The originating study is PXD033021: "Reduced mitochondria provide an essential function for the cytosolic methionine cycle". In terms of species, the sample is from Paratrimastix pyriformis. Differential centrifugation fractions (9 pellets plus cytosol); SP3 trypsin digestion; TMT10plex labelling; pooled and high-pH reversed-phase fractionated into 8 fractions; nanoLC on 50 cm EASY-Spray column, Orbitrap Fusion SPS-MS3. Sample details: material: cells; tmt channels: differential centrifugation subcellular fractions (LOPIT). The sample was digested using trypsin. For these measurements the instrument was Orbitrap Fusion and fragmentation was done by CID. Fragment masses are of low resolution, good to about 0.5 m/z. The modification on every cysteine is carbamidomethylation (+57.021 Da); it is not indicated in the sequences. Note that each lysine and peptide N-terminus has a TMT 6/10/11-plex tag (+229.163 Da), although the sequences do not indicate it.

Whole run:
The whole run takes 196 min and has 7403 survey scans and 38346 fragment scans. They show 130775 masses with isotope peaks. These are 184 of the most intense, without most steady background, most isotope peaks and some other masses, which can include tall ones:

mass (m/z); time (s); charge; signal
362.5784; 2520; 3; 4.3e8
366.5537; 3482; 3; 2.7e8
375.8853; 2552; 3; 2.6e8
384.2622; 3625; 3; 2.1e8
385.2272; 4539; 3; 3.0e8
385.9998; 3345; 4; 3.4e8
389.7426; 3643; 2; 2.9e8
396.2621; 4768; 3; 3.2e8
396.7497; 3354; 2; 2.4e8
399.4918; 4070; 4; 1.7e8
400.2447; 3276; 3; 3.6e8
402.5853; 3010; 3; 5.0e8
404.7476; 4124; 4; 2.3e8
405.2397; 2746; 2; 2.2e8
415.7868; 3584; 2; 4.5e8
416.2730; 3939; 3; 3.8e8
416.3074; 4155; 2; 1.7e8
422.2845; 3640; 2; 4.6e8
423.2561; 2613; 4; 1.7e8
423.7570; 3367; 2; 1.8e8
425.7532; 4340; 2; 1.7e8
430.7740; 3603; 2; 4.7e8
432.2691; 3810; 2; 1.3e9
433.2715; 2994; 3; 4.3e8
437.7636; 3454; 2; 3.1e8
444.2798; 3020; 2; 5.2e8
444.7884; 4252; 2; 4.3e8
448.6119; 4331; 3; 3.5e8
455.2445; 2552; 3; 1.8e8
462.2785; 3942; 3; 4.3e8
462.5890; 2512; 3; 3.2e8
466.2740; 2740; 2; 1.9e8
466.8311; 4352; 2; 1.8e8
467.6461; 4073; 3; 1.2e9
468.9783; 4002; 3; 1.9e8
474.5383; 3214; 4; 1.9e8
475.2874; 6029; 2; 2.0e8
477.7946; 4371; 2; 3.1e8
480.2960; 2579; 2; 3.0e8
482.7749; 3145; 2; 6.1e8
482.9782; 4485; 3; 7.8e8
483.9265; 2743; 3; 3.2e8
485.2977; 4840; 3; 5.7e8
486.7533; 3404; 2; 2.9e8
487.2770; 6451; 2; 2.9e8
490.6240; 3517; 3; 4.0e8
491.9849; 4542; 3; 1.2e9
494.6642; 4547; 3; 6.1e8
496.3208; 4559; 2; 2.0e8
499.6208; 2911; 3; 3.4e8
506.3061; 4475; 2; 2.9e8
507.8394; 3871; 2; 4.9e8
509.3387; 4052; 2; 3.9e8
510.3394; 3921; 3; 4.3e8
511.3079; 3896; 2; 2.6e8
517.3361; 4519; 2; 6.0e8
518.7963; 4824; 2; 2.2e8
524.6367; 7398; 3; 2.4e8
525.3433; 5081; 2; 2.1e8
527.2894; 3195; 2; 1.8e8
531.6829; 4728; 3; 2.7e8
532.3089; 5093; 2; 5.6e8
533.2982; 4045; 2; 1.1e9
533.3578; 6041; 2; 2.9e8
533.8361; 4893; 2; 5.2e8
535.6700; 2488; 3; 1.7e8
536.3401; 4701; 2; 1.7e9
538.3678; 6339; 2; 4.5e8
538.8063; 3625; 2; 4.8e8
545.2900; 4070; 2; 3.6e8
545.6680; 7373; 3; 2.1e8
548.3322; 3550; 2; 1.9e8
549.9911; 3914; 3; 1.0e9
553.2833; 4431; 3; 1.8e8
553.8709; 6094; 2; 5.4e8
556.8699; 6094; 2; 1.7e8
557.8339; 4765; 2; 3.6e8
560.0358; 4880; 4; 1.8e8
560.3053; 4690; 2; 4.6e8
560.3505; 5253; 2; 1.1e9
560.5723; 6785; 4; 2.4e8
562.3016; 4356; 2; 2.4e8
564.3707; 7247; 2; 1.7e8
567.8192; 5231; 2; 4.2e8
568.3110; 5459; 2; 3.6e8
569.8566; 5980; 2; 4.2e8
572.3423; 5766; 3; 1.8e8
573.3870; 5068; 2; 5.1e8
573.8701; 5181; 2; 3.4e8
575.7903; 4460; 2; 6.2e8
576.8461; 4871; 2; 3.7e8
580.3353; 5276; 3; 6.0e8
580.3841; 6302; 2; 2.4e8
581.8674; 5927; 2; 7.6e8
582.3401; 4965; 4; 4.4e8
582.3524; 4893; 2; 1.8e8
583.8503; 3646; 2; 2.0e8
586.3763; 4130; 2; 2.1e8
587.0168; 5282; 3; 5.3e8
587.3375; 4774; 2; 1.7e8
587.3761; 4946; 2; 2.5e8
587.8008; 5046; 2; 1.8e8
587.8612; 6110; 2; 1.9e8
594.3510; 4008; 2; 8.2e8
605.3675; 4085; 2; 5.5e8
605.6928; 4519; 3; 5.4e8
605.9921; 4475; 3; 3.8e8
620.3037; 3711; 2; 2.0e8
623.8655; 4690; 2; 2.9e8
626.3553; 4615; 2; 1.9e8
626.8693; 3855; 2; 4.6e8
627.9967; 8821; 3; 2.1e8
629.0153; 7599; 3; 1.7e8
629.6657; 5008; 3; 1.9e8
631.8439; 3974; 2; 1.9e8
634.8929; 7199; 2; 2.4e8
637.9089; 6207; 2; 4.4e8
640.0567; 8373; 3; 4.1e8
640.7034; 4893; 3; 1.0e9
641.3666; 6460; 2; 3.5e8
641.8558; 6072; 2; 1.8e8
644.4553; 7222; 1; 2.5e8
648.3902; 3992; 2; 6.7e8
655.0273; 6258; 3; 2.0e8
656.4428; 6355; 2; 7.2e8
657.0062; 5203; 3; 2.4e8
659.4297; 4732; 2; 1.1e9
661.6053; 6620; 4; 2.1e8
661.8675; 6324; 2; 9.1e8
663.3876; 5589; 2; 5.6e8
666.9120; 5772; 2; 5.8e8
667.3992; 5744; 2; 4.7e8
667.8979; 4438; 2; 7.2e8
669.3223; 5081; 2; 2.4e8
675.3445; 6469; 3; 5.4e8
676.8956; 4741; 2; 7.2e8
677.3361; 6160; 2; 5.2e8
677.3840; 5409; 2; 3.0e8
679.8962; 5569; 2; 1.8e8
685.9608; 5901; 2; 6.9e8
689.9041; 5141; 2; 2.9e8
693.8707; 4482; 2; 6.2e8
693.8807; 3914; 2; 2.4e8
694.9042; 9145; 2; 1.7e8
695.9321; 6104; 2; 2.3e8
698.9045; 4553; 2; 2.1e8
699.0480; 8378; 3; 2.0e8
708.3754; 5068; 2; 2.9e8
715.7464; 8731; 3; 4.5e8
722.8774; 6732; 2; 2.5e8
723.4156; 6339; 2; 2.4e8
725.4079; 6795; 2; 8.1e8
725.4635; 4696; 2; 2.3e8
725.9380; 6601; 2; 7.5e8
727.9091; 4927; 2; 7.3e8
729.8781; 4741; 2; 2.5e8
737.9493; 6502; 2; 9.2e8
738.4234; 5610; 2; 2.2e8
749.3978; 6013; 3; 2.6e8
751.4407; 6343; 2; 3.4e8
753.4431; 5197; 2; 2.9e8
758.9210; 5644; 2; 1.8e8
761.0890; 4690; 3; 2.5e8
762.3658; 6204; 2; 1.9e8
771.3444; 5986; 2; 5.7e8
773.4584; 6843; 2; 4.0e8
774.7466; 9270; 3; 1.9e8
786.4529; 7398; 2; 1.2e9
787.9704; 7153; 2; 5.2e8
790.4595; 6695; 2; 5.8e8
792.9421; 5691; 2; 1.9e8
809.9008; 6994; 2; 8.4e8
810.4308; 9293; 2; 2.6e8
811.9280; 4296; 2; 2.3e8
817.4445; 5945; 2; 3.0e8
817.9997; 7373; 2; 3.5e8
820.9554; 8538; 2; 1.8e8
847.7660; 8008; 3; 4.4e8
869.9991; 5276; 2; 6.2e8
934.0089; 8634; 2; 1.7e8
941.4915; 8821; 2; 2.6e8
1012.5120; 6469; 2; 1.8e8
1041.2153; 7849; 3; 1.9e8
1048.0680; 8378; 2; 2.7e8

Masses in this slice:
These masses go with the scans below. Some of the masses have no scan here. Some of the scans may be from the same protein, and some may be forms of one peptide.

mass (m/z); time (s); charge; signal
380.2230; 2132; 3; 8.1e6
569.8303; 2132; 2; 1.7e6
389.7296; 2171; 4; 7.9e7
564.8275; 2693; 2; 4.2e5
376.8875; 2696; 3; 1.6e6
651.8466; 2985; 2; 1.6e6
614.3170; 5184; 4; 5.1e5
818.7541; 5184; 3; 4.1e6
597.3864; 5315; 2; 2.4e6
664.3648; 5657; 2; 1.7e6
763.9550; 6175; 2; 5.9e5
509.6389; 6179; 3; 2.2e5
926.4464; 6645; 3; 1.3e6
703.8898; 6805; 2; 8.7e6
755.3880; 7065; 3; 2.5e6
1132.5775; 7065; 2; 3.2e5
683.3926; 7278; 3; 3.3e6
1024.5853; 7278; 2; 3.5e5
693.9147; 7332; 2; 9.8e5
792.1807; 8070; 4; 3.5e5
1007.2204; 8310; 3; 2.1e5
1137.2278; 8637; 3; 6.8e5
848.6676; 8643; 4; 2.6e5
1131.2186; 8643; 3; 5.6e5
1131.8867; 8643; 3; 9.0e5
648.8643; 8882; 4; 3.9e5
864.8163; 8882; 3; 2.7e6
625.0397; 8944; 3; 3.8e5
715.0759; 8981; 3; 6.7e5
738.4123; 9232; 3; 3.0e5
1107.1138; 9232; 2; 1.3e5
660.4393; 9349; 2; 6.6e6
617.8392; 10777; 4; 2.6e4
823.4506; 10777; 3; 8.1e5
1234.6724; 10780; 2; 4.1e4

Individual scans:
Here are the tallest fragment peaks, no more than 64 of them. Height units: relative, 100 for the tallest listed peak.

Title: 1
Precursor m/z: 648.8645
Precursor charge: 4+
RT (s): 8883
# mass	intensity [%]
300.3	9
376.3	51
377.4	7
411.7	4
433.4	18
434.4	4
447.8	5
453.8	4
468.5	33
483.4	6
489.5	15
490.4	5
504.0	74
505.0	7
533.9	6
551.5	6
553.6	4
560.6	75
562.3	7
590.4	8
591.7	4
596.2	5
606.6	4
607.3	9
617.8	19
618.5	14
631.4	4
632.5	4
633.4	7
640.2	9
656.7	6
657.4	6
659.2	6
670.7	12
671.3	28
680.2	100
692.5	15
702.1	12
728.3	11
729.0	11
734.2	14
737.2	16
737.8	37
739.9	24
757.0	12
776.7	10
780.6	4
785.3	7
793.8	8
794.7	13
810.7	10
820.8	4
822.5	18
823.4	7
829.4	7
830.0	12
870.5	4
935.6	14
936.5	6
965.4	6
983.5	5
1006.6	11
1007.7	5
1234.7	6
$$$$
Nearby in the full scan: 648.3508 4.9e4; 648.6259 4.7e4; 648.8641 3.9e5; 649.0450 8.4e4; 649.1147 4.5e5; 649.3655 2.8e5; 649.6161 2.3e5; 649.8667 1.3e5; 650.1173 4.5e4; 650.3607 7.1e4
Peak annotations: y1 +K at 376.3, y2 +I at 489.5, y3 +T at 590.4, y5 +GE at 776.7, y11²⁺ at 680.2, y12²⁺ +D at 737.8, b6 at 822.5, b7 +I at 935.6, b7²⁺ at 468.5, b8 +A at 1006.6, b8²⁺ at 504.0, b9²⁺ +L at 560.6, b10 +D at 1234.7, b10²⁺ at 617.8, b12²⁺ +PA at 702.1, b11-H2O²⁺ at 657.4, y1 iso1 at 377.4, y2 iso1 at 490.4, b6 iso1 at 823.4, b7 iso1 at 936.5, b8 iso1 at 1007.7
Sequences that fit:
* SAVGDYIALDPAPVFAGETIK: almost certain, 99%

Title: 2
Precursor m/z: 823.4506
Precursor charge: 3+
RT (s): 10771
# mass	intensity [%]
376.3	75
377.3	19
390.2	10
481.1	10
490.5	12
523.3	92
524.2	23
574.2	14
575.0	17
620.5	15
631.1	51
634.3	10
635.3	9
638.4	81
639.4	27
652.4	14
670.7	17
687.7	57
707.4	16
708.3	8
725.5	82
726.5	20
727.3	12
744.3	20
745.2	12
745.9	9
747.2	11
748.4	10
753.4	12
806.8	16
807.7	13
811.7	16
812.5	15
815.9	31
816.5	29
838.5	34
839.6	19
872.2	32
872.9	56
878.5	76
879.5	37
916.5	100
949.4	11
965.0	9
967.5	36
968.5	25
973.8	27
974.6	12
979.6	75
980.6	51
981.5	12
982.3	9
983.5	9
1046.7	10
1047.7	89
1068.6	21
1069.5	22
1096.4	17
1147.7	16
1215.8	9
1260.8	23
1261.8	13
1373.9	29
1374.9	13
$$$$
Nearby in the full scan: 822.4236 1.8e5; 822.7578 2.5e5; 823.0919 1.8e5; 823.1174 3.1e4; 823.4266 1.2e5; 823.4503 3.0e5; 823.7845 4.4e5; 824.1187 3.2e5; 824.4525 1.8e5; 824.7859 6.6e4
Peak annotations: y1 +K at 376.3, y2 +F at 523.3, y3 +D at 638.4, y4 +S at 725.5, y5 +L at 838.5, y6 +E at 967.5, b1 +C at 390.2, b3 +PF at 634.3, b5 +LM at 878.5, b6 +T at 979.6, b8 +PA at 1147.7, b9 +L at 1260.8, b9²⁺ at 631.1, b10 +L at 1373.9, b10²⁺ at 687.7, b12²⁺ +QE at 815.9, b13²⁺ +L at 872.9, b14²⁺ +S at 916.5, b15²⁺ +D at 973.8, y1 iso1 at 377.3, y2 iso1 at 524.2, y3 iso1 at 639.4, y4 iso1 at 726.5, y5 iso1 at 839.6, b5 iso1 at 879.5, y6 iso1 at 968.5, b6 iso1 at 980.6, b9 iso1 at 1261.8, b10 iso1 at 1374.9
Sequences that fit:
* CPFLMTPALLQELSDFK: almost certain, 99%

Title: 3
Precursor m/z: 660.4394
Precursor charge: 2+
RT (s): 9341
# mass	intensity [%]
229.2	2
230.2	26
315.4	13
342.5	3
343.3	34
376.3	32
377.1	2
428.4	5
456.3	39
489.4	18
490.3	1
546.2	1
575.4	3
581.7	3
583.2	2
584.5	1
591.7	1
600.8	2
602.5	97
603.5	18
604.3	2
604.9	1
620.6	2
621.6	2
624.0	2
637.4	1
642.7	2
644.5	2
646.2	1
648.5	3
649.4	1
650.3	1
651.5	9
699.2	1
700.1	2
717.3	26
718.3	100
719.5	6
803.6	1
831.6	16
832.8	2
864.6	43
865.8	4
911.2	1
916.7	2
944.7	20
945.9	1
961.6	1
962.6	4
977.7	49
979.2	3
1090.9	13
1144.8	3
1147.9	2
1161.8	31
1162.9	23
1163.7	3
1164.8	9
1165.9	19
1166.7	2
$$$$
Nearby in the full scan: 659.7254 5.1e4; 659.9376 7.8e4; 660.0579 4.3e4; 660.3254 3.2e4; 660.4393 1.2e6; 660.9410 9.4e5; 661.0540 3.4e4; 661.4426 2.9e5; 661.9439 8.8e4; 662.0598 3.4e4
Peak annotations: y1 +K at 376.3, y2 +L at 489.4, y3 +L at 602.5, y5 +FD at 864.6, y6 +L at 977.7, b1 +L at 343.3, b2 +L at 456.3, b3 +F at 603.5, b4 +D at 718.3, b5 +L at 831.6, b6 +L at 944.7, a1 at 315.4, a2 at 428.4, a3 at 575.4, p-H2O²⁺ at 651.5, y2 iso1 at 490.3, b4 iso1 at 719.5, b5 iso1 at 832.8
Sequences that fit:
* LLFDLLK: almost certain, 99%

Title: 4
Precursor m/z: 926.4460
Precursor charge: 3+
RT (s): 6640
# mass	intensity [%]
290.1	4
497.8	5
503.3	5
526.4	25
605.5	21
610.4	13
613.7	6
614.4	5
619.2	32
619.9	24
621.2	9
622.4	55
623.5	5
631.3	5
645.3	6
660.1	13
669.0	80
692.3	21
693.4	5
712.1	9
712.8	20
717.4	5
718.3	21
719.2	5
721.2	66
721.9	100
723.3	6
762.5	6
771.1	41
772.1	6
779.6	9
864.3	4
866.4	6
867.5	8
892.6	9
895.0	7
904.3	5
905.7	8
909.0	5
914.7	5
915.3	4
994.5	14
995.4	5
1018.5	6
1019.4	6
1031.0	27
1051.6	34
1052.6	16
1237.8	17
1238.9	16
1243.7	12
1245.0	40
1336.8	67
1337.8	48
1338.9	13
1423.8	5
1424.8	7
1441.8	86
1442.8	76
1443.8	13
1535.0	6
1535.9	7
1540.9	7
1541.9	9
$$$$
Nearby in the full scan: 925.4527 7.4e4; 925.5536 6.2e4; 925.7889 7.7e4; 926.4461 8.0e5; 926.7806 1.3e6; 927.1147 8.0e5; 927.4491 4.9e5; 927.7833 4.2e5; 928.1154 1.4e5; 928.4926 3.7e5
Peak annotations: y2 +DR at 290.1, y4 +NV at 503.3, y5 +Q at 631.3, y6 +S at 718.3, y7 +W at 904.3, y8 +N at 1018.5, y10 +PQ at 1243.7, y10²⁺ at 622.4, y12 +PT at 1441.8, y12²⁺ at 721.2, y13 +V at 1540.9, y13²⁺ at 771.1, y14²⁺ +W at 864.3, y15²⁺ +G at 892.6, b3 +NYN at 621.2, b4 +A at 692.3, b5 +S at 779.6, b6 +S at 866.4, b7 +Q at 994.5, b8 +G at 1051.6, b8²⁺ at 526.4, b9 +W at 1237.8, b10 +V at 1336.8, b10²⁺ at 669.0, b11²⁺ +P at 717.4, b12 +T at 1535.0, b16²⁺ at 1031.0, b20²⁺ at 1245.0, y12-H2O at 1423.8, y12-H2O²⁺ or y12-NH3²⁺ at 712.8, b4 iso1 at 693.4, y6 iso1 at 719.2, b7 iso1 at 995.4, b8 iso1 at 1052.6, b9 iso1 at 1238.9, b10 iso1 at 1337.8, y12 iso1 at 1442.8, b12 iso1 at 1535.9
Sequences that fit:
* NYNASSQGWVPTPQNWSQNVDR: almost certain, 99%

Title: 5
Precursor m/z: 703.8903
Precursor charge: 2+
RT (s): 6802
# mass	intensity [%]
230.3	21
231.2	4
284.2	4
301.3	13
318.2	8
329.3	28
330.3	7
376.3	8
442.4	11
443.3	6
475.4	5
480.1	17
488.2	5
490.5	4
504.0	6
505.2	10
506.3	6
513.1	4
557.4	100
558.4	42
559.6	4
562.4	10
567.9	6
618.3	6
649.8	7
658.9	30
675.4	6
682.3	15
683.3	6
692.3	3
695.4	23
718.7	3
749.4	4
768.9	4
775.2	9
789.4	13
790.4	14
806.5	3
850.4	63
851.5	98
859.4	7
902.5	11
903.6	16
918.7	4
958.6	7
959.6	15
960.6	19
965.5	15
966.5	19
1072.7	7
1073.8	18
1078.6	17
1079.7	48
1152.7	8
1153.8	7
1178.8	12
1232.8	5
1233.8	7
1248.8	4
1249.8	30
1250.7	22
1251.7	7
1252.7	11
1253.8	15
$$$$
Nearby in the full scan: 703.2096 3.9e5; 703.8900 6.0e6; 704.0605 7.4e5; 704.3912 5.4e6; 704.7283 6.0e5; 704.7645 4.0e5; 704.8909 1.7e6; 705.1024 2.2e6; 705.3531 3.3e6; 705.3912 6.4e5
Peak annotations: y4 at 505.2, y5 +I at 618.3, y6 +M at 749.4, y7 +T at 850.4, y8 +D at 965.5, y9 +I at 1078.6, b1 +V at 329.3, b2 +I at 442.4, b3 +D at 557.4, b5 +TM at 789.4, b6 +I at 902.5, b7 +G at 959.6, b8 +I at 1072.7, b9 +C at 1232.8, y2-NH3 at 318.2, y4-NH3 at 488.2, a1 at 301.3, b3 iso1 at 558.4
Sequences that fit:
* VIDTMIGICR: almost certain, 99%

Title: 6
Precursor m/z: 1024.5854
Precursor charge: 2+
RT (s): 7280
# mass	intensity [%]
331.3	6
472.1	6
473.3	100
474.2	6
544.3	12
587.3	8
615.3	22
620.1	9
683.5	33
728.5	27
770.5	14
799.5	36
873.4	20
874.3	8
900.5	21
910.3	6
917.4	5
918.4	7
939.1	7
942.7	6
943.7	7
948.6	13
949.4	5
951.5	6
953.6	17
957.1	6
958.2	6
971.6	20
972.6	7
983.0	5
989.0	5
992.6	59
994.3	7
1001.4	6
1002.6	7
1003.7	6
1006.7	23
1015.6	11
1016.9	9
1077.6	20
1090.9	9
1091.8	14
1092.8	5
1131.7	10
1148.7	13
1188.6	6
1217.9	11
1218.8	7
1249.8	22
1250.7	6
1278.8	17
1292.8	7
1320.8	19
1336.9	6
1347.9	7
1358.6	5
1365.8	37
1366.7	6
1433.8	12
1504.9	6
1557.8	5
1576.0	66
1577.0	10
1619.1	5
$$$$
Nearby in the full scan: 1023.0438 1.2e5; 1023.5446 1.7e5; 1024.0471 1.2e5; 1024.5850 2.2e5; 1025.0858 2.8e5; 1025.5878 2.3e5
Peak annotations: y2 +PK at 473.3, y4 +PI at 683.5, y5 +S at 770.5, y6 +F at 917.4, y7 +C at 1077.6, y8 +A at 1148.7, y9 +T at 1249.8, y10 +A at 1320.8, y11 +L at 1433.8, y12 +A at 1504.9, y13 +N at 1619.1, b1 +T at 331.3, b3 +VN at 544.3, b4 +A at 615.3, b5 +L at 728.5, b6 +A at 799.5, b7 +T at 900.5, b8 +A at 971.6, b9 +C at 1131.7, b10 +F at 1278.8, b11 +S at 1365.8, b13 +PI at 1576.0, b8-H2O at 953.6, b11-H2O at 1347.9, b13-H2O at 1557.8, a4 at 587.3, a8 at 943.7, p-H2O²⁺ at 1015.6, y2 iso1 at 474.2, b8 iso1 at 972.6, y9 iso1 at 1250.7, b11 iso1 at 1366.7, b13 iso1 at 1577.0
Sequences that fit:
* TVNALATACFSPIPK: almost certain, 99%

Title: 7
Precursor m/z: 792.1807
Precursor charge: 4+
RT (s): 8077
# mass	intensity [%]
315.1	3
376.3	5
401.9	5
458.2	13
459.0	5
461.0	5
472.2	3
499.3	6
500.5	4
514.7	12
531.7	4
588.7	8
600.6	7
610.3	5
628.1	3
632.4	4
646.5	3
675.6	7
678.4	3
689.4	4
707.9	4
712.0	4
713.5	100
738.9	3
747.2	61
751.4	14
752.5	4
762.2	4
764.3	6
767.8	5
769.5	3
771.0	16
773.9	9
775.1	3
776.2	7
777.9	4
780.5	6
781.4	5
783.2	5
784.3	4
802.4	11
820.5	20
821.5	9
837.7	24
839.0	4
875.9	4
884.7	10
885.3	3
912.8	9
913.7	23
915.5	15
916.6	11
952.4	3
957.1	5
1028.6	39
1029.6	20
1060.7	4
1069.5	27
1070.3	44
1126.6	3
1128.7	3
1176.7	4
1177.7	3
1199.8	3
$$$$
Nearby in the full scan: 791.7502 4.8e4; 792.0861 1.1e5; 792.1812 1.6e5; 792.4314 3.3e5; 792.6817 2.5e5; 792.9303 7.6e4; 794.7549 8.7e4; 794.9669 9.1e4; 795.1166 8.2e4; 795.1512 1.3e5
Peak annotations: y1 +K at 376.3, y3 +PH at 610.3, y13²⁺ at 747.2, y14²⁺ +F at 820.5, y15²⁺ +Q at 884.7, y19²⁺ at 1069.5, y19³⁺ at 713.5, y20³⁺ +L at 751.4, b4 at 632.4, b5 +G at 689.4, b6 +L at 802.4, b7 +I at 915.5, b7²⁺ at 458.2, b8 +L at 1028.6, b8²⁺ at 514.7, b14²⁺ at 837.7, b16-H2O²⁺ or y16²⁺ at 912.8, b7 iso1 at 916.6, b8 iso1 at 1029.6
Sequences that fit:
* GEESGLILPESGQFPAFSVAGPGVPHK: almost certain, 99%

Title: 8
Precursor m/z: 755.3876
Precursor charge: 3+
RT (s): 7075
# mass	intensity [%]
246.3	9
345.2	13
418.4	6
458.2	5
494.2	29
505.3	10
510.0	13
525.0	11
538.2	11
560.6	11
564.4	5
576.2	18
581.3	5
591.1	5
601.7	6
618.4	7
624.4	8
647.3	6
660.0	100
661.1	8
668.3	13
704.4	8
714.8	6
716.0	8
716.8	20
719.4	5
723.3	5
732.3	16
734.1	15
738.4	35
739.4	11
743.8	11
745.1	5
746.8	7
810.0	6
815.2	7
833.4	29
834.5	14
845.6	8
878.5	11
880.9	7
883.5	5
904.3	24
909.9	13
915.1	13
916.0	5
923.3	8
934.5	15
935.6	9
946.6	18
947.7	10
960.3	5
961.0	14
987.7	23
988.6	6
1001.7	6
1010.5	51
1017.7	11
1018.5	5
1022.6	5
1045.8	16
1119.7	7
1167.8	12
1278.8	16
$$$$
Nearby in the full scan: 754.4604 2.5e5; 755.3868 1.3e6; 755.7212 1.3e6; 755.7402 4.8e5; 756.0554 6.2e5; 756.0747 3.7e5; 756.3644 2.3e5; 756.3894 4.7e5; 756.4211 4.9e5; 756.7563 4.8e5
Peak annotations: y2 +AR at 246.3, y3 +V at 345.2, y4 +L at 458.2, y5 +C at 618.4, y6 +N at 732.3, y7 +T at 833.4, y8 +I at 946.6, y9 +A at 1017.7, b5 at 738.4, b7 +PV at 934.5, b9²⁺ +GG at 525.0, b10 +A at 1119.7, b10²⁺ at 560.6, b11²⁺ +Q at 624.4, b12²⁺ +A at 660.0, b13²⁺ +I at 716.8, b16²⁺ +TNC at 904.3, b18²⁺ +LV at 1010.5, b19²⁺ +A at 1045.8, y10-H2O²⁺ at 564.4, b5 iso1 at 739.4, y7 iso1 at 834.5, b7 iso1 at 935.6, y8 iso1 at 947.7, y9 iso1 at 1018.5
Sequences that fit:
* GSCGFPVGGAQAITNCLVAR: almost certain, 99%

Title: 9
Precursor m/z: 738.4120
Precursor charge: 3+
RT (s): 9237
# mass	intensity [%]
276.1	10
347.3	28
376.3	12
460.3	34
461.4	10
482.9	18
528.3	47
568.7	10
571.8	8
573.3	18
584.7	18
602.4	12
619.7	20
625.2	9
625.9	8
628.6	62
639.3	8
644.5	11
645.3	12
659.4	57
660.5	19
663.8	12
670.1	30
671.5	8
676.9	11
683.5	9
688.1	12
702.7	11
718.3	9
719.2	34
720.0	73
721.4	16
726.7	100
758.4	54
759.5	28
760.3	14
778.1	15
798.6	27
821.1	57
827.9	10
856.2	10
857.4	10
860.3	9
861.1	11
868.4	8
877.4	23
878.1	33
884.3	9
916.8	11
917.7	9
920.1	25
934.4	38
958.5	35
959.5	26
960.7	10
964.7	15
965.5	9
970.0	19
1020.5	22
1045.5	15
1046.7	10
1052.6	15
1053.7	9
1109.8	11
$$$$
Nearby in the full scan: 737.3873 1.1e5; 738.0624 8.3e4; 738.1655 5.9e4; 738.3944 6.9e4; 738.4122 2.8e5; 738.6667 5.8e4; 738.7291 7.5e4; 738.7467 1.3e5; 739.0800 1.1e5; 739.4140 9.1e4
Peak annotations: y2 +TR at 276.1, y3 +A at 347.3, y4 +I at 460.3, y5 +I at 573.3, y6 +A at 644.5, y7 +N at 758.4, y8 +V at 857.4, y10 +ST at 1045.5, y15²⁺ at 778.1, b4 at 659.4, b9²⁺ at 584.7, b14²⁺ at 821.1, b16²⁺ +II at 934.4, b17²⁺ +A at 970.0, b11-H2O²⁺ at 670.1, b3-H2O or b8²⁺ at 528.3, y12²⁺ or b10²⁺ at 628.6, y9 or b7 at 958.5, y4 iso1 at 461.4, b4 iso1 at 660.5, y7 iso1 at 759.5, y10 iso1 at 1046.7
Sequences that fit:
* VCGLPSDPLSTVNAIIATR: almost certain, 99%

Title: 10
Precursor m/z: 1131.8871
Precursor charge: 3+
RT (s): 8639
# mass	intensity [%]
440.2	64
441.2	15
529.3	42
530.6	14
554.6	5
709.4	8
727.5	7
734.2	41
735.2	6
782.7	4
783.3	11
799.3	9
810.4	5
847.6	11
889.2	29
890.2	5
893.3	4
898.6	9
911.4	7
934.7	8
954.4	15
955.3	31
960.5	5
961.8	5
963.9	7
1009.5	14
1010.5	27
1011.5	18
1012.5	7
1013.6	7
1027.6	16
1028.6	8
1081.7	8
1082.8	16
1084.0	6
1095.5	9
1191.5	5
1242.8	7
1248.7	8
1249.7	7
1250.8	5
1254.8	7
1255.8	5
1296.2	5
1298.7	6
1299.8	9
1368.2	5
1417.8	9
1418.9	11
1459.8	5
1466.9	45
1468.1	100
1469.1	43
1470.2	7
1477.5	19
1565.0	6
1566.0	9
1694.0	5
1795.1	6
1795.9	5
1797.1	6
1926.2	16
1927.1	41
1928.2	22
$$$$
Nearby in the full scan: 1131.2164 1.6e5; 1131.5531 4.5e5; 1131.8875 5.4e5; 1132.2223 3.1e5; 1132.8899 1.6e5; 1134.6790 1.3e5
Peak annotations: y4 at 440.2, y7 +STV at 727.5, y10 +PAD at 1010.5, y11 +A at 1081.7, y13 +GC at 1298.7, y15 +PA at 1466.9, y15²⁺ at 734.2, y16²⁺ +M at 799.3, y28²⁺ at 1468.1, b3 +DLA at 529.3, b6 +PPS at 810.4, b7 +T at 911.4, b10 +TLE at 1254.8, b11 +Y at 1417.8, b12 +F at 1565.0, b12²⁺ at 783.3, b13 +E at 1694.0, b13²⁺ at 847.6, b14 +T at 1795.1, b15 +M at 1926.2, b15²⁺ at 963.9, b20²⁺ at 1191.5, b15-H2O²⁺ at 954.4, y4 iso1 at 441.2, y10 iso1 at 1011.5, b10 iso1 at 1255.8, b14 iso1 at 1795.9
Sequences that fit:
* DLAPPSTTLEYFETMPAGCAPADSTVPAPR as its M+2 isotope: almost certain, 99%

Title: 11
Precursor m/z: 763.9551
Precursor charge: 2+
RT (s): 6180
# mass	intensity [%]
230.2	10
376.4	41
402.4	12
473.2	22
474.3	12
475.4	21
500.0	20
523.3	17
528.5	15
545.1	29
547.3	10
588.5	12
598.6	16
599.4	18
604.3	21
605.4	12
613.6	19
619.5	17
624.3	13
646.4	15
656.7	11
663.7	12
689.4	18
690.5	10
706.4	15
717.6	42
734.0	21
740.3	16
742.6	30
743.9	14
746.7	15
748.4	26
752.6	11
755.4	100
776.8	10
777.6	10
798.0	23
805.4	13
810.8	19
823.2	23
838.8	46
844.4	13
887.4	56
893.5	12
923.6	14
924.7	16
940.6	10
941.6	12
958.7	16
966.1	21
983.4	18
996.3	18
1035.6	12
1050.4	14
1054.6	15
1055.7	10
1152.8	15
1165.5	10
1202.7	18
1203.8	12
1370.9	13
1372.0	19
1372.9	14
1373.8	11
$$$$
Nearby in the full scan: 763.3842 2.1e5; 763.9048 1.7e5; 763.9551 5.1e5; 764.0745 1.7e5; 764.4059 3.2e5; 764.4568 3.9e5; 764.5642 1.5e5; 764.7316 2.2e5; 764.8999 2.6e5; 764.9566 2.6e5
Peak annotations: y1 +K at 376.4, y2 +V at 475.4, y3 +L at 588.5, y4 +T at 689.4, y6 +YA at 923.6, y7 +M at 1054.6, b2 +TA at 402.4, b3 +A at 473.2, b4 +M at 604.3, p-H2O²⁺ at 755.4, y4 iso1 at 690.5, y7 iso1 at 1055.7
Sequences that fit:
* TAAMYATLVK: almost certain, 99%

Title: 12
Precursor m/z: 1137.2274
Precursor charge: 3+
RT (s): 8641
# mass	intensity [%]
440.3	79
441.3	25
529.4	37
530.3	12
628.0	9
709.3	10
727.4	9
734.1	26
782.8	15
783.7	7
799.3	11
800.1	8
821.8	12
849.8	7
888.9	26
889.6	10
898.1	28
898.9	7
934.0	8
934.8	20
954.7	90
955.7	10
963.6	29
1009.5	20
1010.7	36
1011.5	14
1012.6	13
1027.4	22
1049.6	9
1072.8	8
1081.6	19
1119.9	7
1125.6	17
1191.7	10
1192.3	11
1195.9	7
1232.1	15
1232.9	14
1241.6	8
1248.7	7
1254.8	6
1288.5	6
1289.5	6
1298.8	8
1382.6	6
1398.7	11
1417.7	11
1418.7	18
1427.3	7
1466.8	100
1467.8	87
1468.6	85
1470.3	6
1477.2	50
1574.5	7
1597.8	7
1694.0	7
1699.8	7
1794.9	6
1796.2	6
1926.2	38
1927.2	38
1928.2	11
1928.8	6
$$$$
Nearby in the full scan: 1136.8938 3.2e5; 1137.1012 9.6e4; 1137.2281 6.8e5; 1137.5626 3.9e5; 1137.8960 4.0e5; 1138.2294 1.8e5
Peak annotations: y4 at 440.3, y7 +STV at 727.4, y10 +PAD at 1010.7, y11 +A at 1081.6, y12 +C at 1241.6, y13 +G at 1298.8, y15 +PA at 1466.8, y15²⁺ at 734.1, b3 +DLA at 529.4, b9 at 1125.6, b10 +E at 1254.8, b10²⁺ at 628.0, b11 +Y at 1417.7, b13 +FE at 1694.0, b14 +T at 1794.9, b14²⁺ at 898.1, y26-H2O²⁺ at 1382.6, y4 iso1 at 441.3, b3 iso1 at 530.3, y10 iso1 at 1011.5, y15 iso1 at 1467.8
Sequences that fit:
* DLAPPSTTLEYFETM[Oxidation]PAGCAPADSTVPAPR as its M+2 isotope: highly likely, 90%

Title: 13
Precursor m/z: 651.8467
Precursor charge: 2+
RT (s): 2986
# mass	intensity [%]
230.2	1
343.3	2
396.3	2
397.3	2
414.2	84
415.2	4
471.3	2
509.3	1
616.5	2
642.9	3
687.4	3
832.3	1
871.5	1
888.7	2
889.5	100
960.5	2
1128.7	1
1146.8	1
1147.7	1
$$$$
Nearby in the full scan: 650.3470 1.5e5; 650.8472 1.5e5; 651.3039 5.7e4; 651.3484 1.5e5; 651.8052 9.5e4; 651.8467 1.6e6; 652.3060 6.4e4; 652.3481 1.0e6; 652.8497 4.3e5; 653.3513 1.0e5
Peak annotations: y4 at 414.2, b1 +L at 343.3, b2 +Q at 471.3, b4 +SE at 687.4, b6 +SD at 889.5, b9 +PAA at 1128.7, y4-NH3 at 397.3, b6-H2O at 871.5, p-H2O²⁺ at 642.9, y4 iso1 at 415.2
Sequences that fit:
* LQSESDPAAR: almost certain, 99%

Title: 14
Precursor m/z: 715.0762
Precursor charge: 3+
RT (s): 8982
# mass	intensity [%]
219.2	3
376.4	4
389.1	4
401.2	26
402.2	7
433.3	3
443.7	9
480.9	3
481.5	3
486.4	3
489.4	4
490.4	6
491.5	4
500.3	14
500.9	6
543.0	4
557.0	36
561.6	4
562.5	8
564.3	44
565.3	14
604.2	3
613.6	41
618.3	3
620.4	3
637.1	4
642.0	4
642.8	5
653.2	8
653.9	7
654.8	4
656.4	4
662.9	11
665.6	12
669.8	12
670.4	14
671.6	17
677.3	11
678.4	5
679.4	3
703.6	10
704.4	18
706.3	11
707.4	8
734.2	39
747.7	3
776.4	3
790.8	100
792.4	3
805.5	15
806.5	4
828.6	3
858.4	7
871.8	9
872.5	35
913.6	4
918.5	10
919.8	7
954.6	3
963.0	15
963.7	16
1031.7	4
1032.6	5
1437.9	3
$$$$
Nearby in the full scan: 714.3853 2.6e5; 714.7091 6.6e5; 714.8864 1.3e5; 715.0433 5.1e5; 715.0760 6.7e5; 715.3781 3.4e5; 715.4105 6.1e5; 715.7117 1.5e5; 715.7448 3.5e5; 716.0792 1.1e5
Peak annotations: y3 +PER at 401.2, y4 +Y at 564.3, y5 +L at 677.3, y6 +Q at 805.5, y7 +L at 918.5, y8 +L at 1031.7, b6²⁺ at 443.7, b7²⁺ +L at 500.3, b8²⁺ +L at 557.0, b9²⁺ +L at 613.6, b10²⁺ +L at 669.8, b11²⁺ +Q at 734.2, b12²⁺ +L at 790.8, b13²⁺ +Y at 872.5, y3 iso1 at 402.2, y4 iso1 at 565.3, y5 iso1 at 678.4, y6 iso1 at 806.5
Sequences that fit:
* GFSHLDLLLLQLYPER: almost certain, 99%

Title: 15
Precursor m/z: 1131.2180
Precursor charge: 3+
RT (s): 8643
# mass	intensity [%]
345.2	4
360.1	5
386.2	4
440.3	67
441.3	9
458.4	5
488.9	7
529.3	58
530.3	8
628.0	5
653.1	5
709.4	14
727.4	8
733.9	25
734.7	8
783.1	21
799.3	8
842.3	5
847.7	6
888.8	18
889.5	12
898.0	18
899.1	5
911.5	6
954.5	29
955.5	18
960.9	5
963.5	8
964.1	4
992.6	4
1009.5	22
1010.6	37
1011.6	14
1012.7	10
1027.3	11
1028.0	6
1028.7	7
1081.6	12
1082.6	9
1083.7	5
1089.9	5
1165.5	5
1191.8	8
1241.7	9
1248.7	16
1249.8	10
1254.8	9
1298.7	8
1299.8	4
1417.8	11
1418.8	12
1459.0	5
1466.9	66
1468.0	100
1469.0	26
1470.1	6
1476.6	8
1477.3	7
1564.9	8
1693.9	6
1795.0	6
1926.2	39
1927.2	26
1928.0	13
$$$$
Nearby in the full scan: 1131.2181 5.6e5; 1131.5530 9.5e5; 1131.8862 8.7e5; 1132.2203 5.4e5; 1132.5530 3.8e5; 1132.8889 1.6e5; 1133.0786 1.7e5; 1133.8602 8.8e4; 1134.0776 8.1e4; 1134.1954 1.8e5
Peak annotations: y4 at 440.3, y7 +STV at 727.4, y10 +PAD at 1010.6, y11 +A at 1081.6, y12 +C at 1241.7, y13 +G at 1298.7, y15 +PA at 1466.9, y15²⁺ at 733.9, y16²⁺ +M at 799.3, y28²⁺ at 1468.0, b1 +D at 345.2, b2 +L at 458.4, b3 +A at 529.3, b7 at 911.5, b10 +TLE at 1254.8, b10²⁺ at 628.0, b11 +Y at 1417.8, b12 +F at 1564.9, b12²⁺ at 783.1, b13 +E at 1693.9, b14 +T at 1795.0, b14²⁺ at 898.0, b15 +M at 1926.2, b15²⁺ at 963.5, b20²⁺ at 1191.8, b26²⁺ at 1476.6, y10-H2O at 992.6, y28-H2O²⁺ at 1459.0, b15-H2O²⁺ at 954.5, y7-H2O or b11²⁺ at 709.4, y4 iso1 at 441.3, b3 iso1 at 530.3, y10 iso1 at 1011.6, y11 iso1 at 1082.6, y13 iso1 at 1299.8, b15 iso1 at 1927.2
Sequences that fit:
* DLAPPSTTLEYFETMPAGCAPADSTVPAPR: almost certain, 99%

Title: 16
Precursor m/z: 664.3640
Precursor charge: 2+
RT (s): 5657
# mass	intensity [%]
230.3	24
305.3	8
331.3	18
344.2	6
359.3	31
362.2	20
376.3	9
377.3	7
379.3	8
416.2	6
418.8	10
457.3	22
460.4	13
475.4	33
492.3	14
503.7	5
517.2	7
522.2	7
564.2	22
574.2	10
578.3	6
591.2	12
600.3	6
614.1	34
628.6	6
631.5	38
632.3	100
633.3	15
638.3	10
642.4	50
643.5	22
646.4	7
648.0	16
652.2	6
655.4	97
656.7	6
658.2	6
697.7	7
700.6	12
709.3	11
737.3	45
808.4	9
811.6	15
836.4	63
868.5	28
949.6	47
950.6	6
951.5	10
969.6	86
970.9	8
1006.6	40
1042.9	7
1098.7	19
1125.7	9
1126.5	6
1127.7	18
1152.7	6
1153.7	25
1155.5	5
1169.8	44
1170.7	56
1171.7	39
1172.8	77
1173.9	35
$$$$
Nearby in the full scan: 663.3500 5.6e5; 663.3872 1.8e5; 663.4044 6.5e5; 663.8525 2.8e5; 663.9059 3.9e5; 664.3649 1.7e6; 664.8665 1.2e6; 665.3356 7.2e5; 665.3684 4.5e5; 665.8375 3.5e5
Peak annotations: y3 +GFR at 379.3, y4 +L at 492.3, y7 +GYV at 811.6, y8 +G at 868.5, y9 +T at 969.6, b1 +E at 359.3, b2 +T at 460.4, b3 +G at 517.2, b4 +G at 574.2, b5 +Y at 737.3, b6 +V at 836.4, b7 +L at 949.6, b8 +G at 1006.6, b9 +F at 1153.7, y2-NH3 at 305.3, y3-NH3 at 362.2, y9-H2O at 951.5, a1 at 331.3, a9 at 1125.7, p-H2O²⁺ at 655.4, b7 iso1 at 950.6
Sequences that fit:
* ETGGYVLGFR: almost certain, 99%

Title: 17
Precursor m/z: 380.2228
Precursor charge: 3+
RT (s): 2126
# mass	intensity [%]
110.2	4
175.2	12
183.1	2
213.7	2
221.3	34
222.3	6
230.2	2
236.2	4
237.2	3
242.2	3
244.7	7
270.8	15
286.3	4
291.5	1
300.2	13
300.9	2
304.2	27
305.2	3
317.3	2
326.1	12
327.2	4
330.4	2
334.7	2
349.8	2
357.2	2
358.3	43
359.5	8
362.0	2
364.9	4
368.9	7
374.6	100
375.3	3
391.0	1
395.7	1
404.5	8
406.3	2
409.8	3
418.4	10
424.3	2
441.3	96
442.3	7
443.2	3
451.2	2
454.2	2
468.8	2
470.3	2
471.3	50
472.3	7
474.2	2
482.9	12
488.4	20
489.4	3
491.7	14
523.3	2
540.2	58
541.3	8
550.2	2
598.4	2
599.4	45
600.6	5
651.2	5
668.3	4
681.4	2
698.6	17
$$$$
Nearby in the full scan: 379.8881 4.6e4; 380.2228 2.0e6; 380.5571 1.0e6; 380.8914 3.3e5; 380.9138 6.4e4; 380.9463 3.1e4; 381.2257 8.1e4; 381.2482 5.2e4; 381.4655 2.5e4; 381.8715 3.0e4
Peak annotations: y1 +R at 175.2, y2 +E at 304.2, y3 +H at 441.3, y3²⁺ at 221.3, y4 +V at 540.2, y4²⁺ at 270.8, y5 +Q at 668.3, b1 +Q at 358.3, b2 +L at 471.3, b3 +Q at 599.4, b3²⁺ at 300.2, b4 +V at 698.6, b4²⁺ at 349.8, b5²⁺ +H at 418.4, b6²⁺ +E at 482.9, y2-H2O at 286.3, p-H2O³⁺ at 374.6, imm H at 110.2, b1 iso1 at 359.5, y3 iso1 at 442.3, b2 iso1 at 472.3, y4 iso1 at 541.3
Sequences that fit:
* QLQVHER: almost certain, 99%

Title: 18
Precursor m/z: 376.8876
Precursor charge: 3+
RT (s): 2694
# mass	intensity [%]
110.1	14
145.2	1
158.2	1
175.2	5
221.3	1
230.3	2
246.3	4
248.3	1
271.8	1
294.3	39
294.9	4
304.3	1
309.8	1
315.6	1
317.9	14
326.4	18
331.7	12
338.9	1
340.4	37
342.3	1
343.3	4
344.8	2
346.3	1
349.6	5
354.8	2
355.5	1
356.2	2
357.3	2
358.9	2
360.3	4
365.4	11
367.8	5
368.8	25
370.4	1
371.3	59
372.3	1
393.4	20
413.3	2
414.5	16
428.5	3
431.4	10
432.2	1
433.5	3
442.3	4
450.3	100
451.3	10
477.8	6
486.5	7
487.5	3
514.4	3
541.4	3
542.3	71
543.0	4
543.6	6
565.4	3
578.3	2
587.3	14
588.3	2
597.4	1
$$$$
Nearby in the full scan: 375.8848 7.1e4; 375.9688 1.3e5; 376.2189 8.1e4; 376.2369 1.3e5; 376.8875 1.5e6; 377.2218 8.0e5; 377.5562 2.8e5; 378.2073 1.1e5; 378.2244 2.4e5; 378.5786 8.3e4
Peak annotations: y1 +R at 175.2, y2 +A at 246.3, y3 +F at 393.4, y4 +G at 450.3, y5 +H at 587.3, y5²⁺ at 294.3, b1 +L at 343.3, b2 +A at 414.5, b3 +Q at 542.3, b4²⁺ +H at 340.4, b5²⁺ +G at 368.8, b6²⁺ +F at 442.3, b7²⁺ +A at 477.8, a3 at 514.4, b4-H2O²⁺ or b4-NH3²⁺ at 331.7, p-H2O³⁺ at 371.3, imm H at 110.1, y4 iso1 at 451.3, y5 iso1 at 588.3
Sequences that fit:
* LAQHGFAR: almost certain, 99%

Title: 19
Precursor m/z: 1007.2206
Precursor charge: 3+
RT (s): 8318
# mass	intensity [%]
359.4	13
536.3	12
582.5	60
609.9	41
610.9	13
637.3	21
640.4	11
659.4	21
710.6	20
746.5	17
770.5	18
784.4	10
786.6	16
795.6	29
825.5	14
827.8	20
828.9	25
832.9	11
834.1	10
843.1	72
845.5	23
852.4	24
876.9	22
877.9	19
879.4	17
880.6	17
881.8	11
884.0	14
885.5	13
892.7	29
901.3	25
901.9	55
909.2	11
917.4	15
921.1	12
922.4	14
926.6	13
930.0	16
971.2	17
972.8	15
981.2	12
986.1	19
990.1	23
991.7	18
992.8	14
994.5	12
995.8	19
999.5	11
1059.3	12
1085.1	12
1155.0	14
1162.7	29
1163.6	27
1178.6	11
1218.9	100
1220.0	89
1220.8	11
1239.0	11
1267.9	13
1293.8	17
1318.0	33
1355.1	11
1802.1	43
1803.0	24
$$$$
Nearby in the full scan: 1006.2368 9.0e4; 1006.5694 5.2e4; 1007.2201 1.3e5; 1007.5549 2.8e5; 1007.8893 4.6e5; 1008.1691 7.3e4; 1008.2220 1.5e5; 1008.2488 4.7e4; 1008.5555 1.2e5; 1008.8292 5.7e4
Peak annotations: y5 at 582.5, y6 +Q at 710.6, y11 at 1218.9, y11²⁺ at 609.9, y12 +V at 1318.0, y17²⁺ at 930.0, b5 at 746.5, b6 +V at 845.5, b9 +SET at 1162.7, b13²⁺ at 795.6, b14²⁺ +L at 852.4, b15 +V at 1802.1, b15²⁺ at 901.9, y18-H2O²⁺ at 971.2, b13-H2O²⁺ at 786.6, b14-H2O²⁺ at 843.1, b15-H2O²⁺ at 892.7, b15 iso1 at 1803.0
Sequences that fit:
* MLNSAVSETPTQTLVPQLGLQPNPVR: highly likely, 90%

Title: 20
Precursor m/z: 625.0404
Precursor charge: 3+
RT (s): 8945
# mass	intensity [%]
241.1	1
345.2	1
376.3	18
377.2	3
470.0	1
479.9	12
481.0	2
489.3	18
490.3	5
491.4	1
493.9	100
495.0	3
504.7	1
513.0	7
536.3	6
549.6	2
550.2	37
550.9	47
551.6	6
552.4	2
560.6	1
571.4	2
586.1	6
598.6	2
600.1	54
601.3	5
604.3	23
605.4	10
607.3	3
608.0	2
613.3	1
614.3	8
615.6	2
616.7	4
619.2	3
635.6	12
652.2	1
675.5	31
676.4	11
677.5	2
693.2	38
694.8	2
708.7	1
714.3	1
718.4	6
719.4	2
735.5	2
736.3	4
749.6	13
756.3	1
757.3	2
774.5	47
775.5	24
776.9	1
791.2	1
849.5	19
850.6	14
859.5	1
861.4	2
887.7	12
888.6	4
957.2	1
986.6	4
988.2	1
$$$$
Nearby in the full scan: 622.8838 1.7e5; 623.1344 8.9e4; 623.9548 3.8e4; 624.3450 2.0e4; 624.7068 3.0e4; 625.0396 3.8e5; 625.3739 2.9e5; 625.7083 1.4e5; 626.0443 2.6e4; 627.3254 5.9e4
Peak annotations: y1 +K at 376.3, y2 +L at 489.3, y3 +D at 604.3, y4 +A at 675.5, y5 +V at 774.5, y6 +I at 887.7, y7²⁺ +H at 513.0, b4 at 718.4, b5 +M at 849.5, b6 +H at 986.6, b6²⁺ at 493.9, b7²⁺ +I at 550.2, b8²⁺ +V at 600.1, b9²⁺ +A at 635.6, b10²⁺ +D at 693.2, b11²⁺ +L at 749.6, y1 iso1 at 377.2, y2 iso1 at 490.3, y3 iso1 at 605.4, y4 iso1 at 676.4, b4 iso1 at 719.4, y5 iso1 at 775.5, y6 iso1 at 888.6
Sequences that fit:
* DLLFMHIVADLK: almost certain, 99%

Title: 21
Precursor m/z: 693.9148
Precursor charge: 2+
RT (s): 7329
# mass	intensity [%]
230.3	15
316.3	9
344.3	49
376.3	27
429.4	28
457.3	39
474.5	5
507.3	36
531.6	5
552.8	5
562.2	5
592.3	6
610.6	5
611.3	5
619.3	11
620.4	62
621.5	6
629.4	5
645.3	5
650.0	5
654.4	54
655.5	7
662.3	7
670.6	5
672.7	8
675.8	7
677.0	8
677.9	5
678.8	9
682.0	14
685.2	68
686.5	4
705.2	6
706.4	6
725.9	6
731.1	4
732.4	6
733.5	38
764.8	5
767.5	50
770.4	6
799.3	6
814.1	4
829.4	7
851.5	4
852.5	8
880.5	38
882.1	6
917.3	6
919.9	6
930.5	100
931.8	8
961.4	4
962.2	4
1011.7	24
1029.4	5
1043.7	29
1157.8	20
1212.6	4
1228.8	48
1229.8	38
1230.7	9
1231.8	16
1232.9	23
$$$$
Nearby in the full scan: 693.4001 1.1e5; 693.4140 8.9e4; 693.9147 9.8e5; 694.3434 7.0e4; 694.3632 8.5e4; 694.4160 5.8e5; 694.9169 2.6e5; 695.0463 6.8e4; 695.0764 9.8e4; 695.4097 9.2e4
Peak annotations: y1 +K at 376.3, y2 +M at 507.3, y3 +F at 654.4, y4 +L at 767.5, y5 +Y at 930.5, y6 +I at 1043.7, b1 +N at 344.3, b2 +I at 457.3, b3 +Y at 620.4, b4 +L at 733.5, b5 +F at 880.5, b6 +M at 1011.7, a1 at 316.3, a2 at 429.4, a3 at 592.3, a5 at 852.5, p-H2O²⁺ at 685.2, b3 iso1 at 621.5, y3 iso1 at 655.5
Sequences that fit:
* NIYLFMK: almost certain, 99%

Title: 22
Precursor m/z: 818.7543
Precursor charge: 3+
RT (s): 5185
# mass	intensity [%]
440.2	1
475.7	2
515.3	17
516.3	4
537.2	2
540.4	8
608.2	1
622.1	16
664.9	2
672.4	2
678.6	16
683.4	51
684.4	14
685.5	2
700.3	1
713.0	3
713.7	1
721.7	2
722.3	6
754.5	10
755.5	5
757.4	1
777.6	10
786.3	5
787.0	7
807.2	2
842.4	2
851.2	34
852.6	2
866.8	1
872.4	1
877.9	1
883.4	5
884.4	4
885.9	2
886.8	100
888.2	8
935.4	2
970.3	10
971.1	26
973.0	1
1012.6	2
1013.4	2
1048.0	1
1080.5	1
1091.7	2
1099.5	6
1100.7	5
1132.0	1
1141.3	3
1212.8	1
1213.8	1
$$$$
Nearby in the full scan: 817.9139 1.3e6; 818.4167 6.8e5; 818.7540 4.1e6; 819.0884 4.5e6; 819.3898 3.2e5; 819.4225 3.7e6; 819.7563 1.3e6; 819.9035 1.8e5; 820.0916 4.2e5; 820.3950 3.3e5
Peak annotations: y5 at 515.3, y7 +PA at 683.4, y8 +A at 754.5, y9 +E at 883.4, y10 +E at 1012.6, y11 +S at 1099.5, b9²⁺ at 540.4, b10²⁺ +Y at 622.1, b11²⁺ +L at 678.6, b12²⁺ +S at 722.3, b13²⁺ +E at 786.3, b14²⁺ +E at 851.2, b15²⁺ +A at 886.8, b16²⁺ +P at 935.4, b17²⁺ +A at 970.3, b12-H2O²⁺ at 713.0, b13-H2O²⁺ at 777.6, y5 iso1 at 516.3, y7 iso1 at 684.4, y8 iso1 at 755.5, y10 iso1 at 1013.4, y11 iso1 at 1100.7
Sequences that fit:
* VAHGVEGAEYLSEEAPAPGSVR: almost certain, 99%

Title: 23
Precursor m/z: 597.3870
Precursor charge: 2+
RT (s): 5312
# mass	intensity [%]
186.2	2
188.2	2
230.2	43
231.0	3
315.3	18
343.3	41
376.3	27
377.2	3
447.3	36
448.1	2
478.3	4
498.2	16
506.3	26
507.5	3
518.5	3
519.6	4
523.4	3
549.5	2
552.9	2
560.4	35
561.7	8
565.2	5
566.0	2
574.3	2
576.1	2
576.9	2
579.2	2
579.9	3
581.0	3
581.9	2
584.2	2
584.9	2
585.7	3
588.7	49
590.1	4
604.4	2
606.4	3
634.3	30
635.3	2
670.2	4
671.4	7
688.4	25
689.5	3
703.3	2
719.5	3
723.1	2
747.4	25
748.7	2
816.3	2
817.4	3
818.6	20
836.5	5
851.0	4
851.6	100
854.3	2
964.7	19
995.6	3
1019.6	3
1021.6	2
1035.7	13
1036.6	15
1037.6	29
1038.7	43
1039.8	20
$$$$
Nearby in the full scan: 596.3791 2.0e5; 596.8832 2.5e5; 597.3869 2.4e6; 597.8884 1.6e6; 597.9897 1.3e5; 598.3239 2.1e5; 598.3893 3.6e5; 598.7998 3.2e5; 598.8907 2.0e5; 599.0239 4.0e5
Peak annotations: y1 +K at 376.3, b4 at 606.4, b5 +L at 719.5, b6 +V at 818.6, p-H2O²⁺ at 588.7
Sequences that fit:
* FAASLVK: about even, 40%

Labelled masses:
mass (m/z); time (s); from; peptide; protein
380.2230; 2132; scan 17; QLQVHER; Phytoene desaturase (A0ABQ8UQD9)
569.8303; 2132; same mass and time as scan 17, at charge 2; QLQVHER; Phytoene desaturase (A0ABQ8UQD9)
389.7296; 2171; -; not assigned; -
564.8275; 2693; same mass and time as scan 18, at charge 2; LAQHGFAR; Uncharacterized protein (A0ABQ8U5S0)
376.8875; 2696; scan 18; LAQHGFAR; Uncharacterized protein (A0ABQ8U5S0)
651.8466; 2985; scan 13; LQSESDPAAR; Uncharacterized protein (A0ABQ8U5S0)
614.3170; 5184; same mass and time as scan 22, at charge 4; VAHGVEGAEYLSEEAPAPGSVR; Protein SDA1 (A0ABQ8UTD5)
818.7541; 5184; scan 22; VAHGVEGAEYLSEEAPAPGSVR; Protein SDA1 (A0ABQ8UTD5)
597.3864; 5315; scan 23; FAASLVK (only a guess); a variant or close relative of Uncharacterized protein (A0ABQ8U5S0), if the peptide is right
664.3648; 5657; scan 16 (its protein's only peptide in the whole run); ETGGYVLGFR; Bardet-Biedl syndrome 5 protein (A0ABQ8UEG5) (rests on one peptide)
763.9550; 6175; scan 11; TAAMYATLVK; Uncharacterized protein (A0ABQ8U5S0)
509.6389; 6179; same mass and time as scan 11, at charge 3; TAAMYATLVK; Uncharacterized protein (A0ABQ8U5S0)
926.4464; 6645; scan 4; NYNASSQGWVPTPQNWSQNVDR; Phytoene desaturase (A0ABQ8UQD9)
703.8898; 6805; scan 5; VIDTMIGICR; Phytoene desaturase (A0ABQ8UQD9)
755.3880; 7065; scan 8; GSCGFPVGGAQAITNCLVAR; Phytoene desaturase (A0ABQ8UQD9)
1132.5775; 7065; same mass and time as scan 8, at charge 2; GSCGFPVGGAQAITNCLVAR; Phytoene desaturase (A0ABQ8UQD9)
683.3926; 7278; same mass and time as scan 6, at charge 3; TVNALATACFSPIPK; Protein SDA1 (A0ABQ8UTD5)
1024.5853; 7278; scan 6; TVNALATACFSPIPK; Protein SDA1 (A0ABQ8UTD5)
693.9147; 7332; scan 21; NIYLFMK; Phytoene desaturase (A0ABQ8UQD9)
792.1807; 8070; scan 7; GEESGLILPESGQFPAFSVAGPGVPHK; Phytoene desaturase (A0ABQ8UQD9)
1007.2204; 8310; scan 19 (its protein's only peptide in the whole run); MLNSAVSETPTQTLVPQLGLQPNPVR; DEUBAD domain-containing protein (A0ABQ8UDA2) (rests on one peptide)
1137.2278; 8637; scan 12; DLAPPSTTLEYFETM[Oxidation]PAGCAPADSTVPAPR as its M+2 isotope; Uncharacterized protein (A0ABQ8U5S0)
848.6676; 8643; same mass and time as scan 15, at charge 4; DLAPPSTTLEYFETMPAGCAPADSTVPAPR; Uncharacterized protein (A0ABQ8U5S0)
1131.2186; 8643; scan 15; DLAPPSTTLEYFETMPAGCAPADSTVPAPR; Uncharacterized protein (A0ABQ8U5S0)
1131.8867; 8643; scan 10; DLAPPSTTLEYFETMPAGCAPADSTVPAPR as its M+2 isotope; Uncharacterized protein (A0ABQ8U5S0)
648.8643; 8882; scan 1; SAVGDYIALDPAPVFAGETIK; Phytoene desaturase (A0ABQ8UQD9)
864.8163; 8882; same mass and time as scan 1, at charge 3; SAVGDYIALDPAPVFAGETIK; Phytoene desaturase (A0ABQ8UQD9)
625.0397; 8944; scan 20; DLLFMHIVADLK; Protein SDA1 (A0ABQ8UTD5)
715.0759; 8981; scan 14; GFSHLDLLLLQLYPER; Uncharacterized protein (A0ABQ8U5S0)
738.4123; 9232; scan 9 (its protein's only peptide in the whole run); VCGLPSDPLSTVNAIIATR; Dynein heavy chain 6 (A0ABQ8UQE6) (rests on one peptide)
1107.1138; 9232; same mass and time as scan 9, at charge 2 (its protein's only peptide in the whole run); VCGLPSDPLSTVNAIIATR; Dynein heavy chain 6 (A0ABQ8UQE6) (rests on one peptide)
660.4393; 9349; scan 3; LLFDLLK; Phytoene desaturase (A0ABQ8UQD9)
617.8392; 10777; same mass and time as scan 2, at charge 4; CPFLMTPALLQELSDFK; Protein SDA1 (A0ABQ8UTD5)
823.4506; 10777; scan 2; CPFLMTPALLQELSDFK; Protein SDA1 (A0ABQ8UTD5)
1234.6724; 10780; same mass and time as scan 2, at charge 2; CPFLMTPALLQELSDFK; Protein SDA1 (A0ABQ8UTD5)

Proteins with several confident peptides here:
- Scans 1, 3, 4, 5, 7, 8, 17 and 21: 8 peptides of Phytoene desaturase (PAPYR_2440, A0ABQ8UQD9). These scans cover residues 141-150, 179-185, 230-249, 298-304, 355-409 and 495-516 of its 611 residues.
- Scans 2, 6, 20 and 22: 4 peptides of Protein SDA1 (PAPYR_3715, A0ABQ8UTD5). These scans cover residues 127-138, 190-204, 412-428 and 477-498 of its 813 residues.
- Scans 10, 11, 12, 13, 14, 15 and 18: 5 peptides of Uncharacterized protein (PAPYR_10519, A0ABQ8U5S0). These scans cover residues 23-52, 120-129, 171-178, 194-209 and 587-596 of its 740 residues. Scan 23 may belong here too.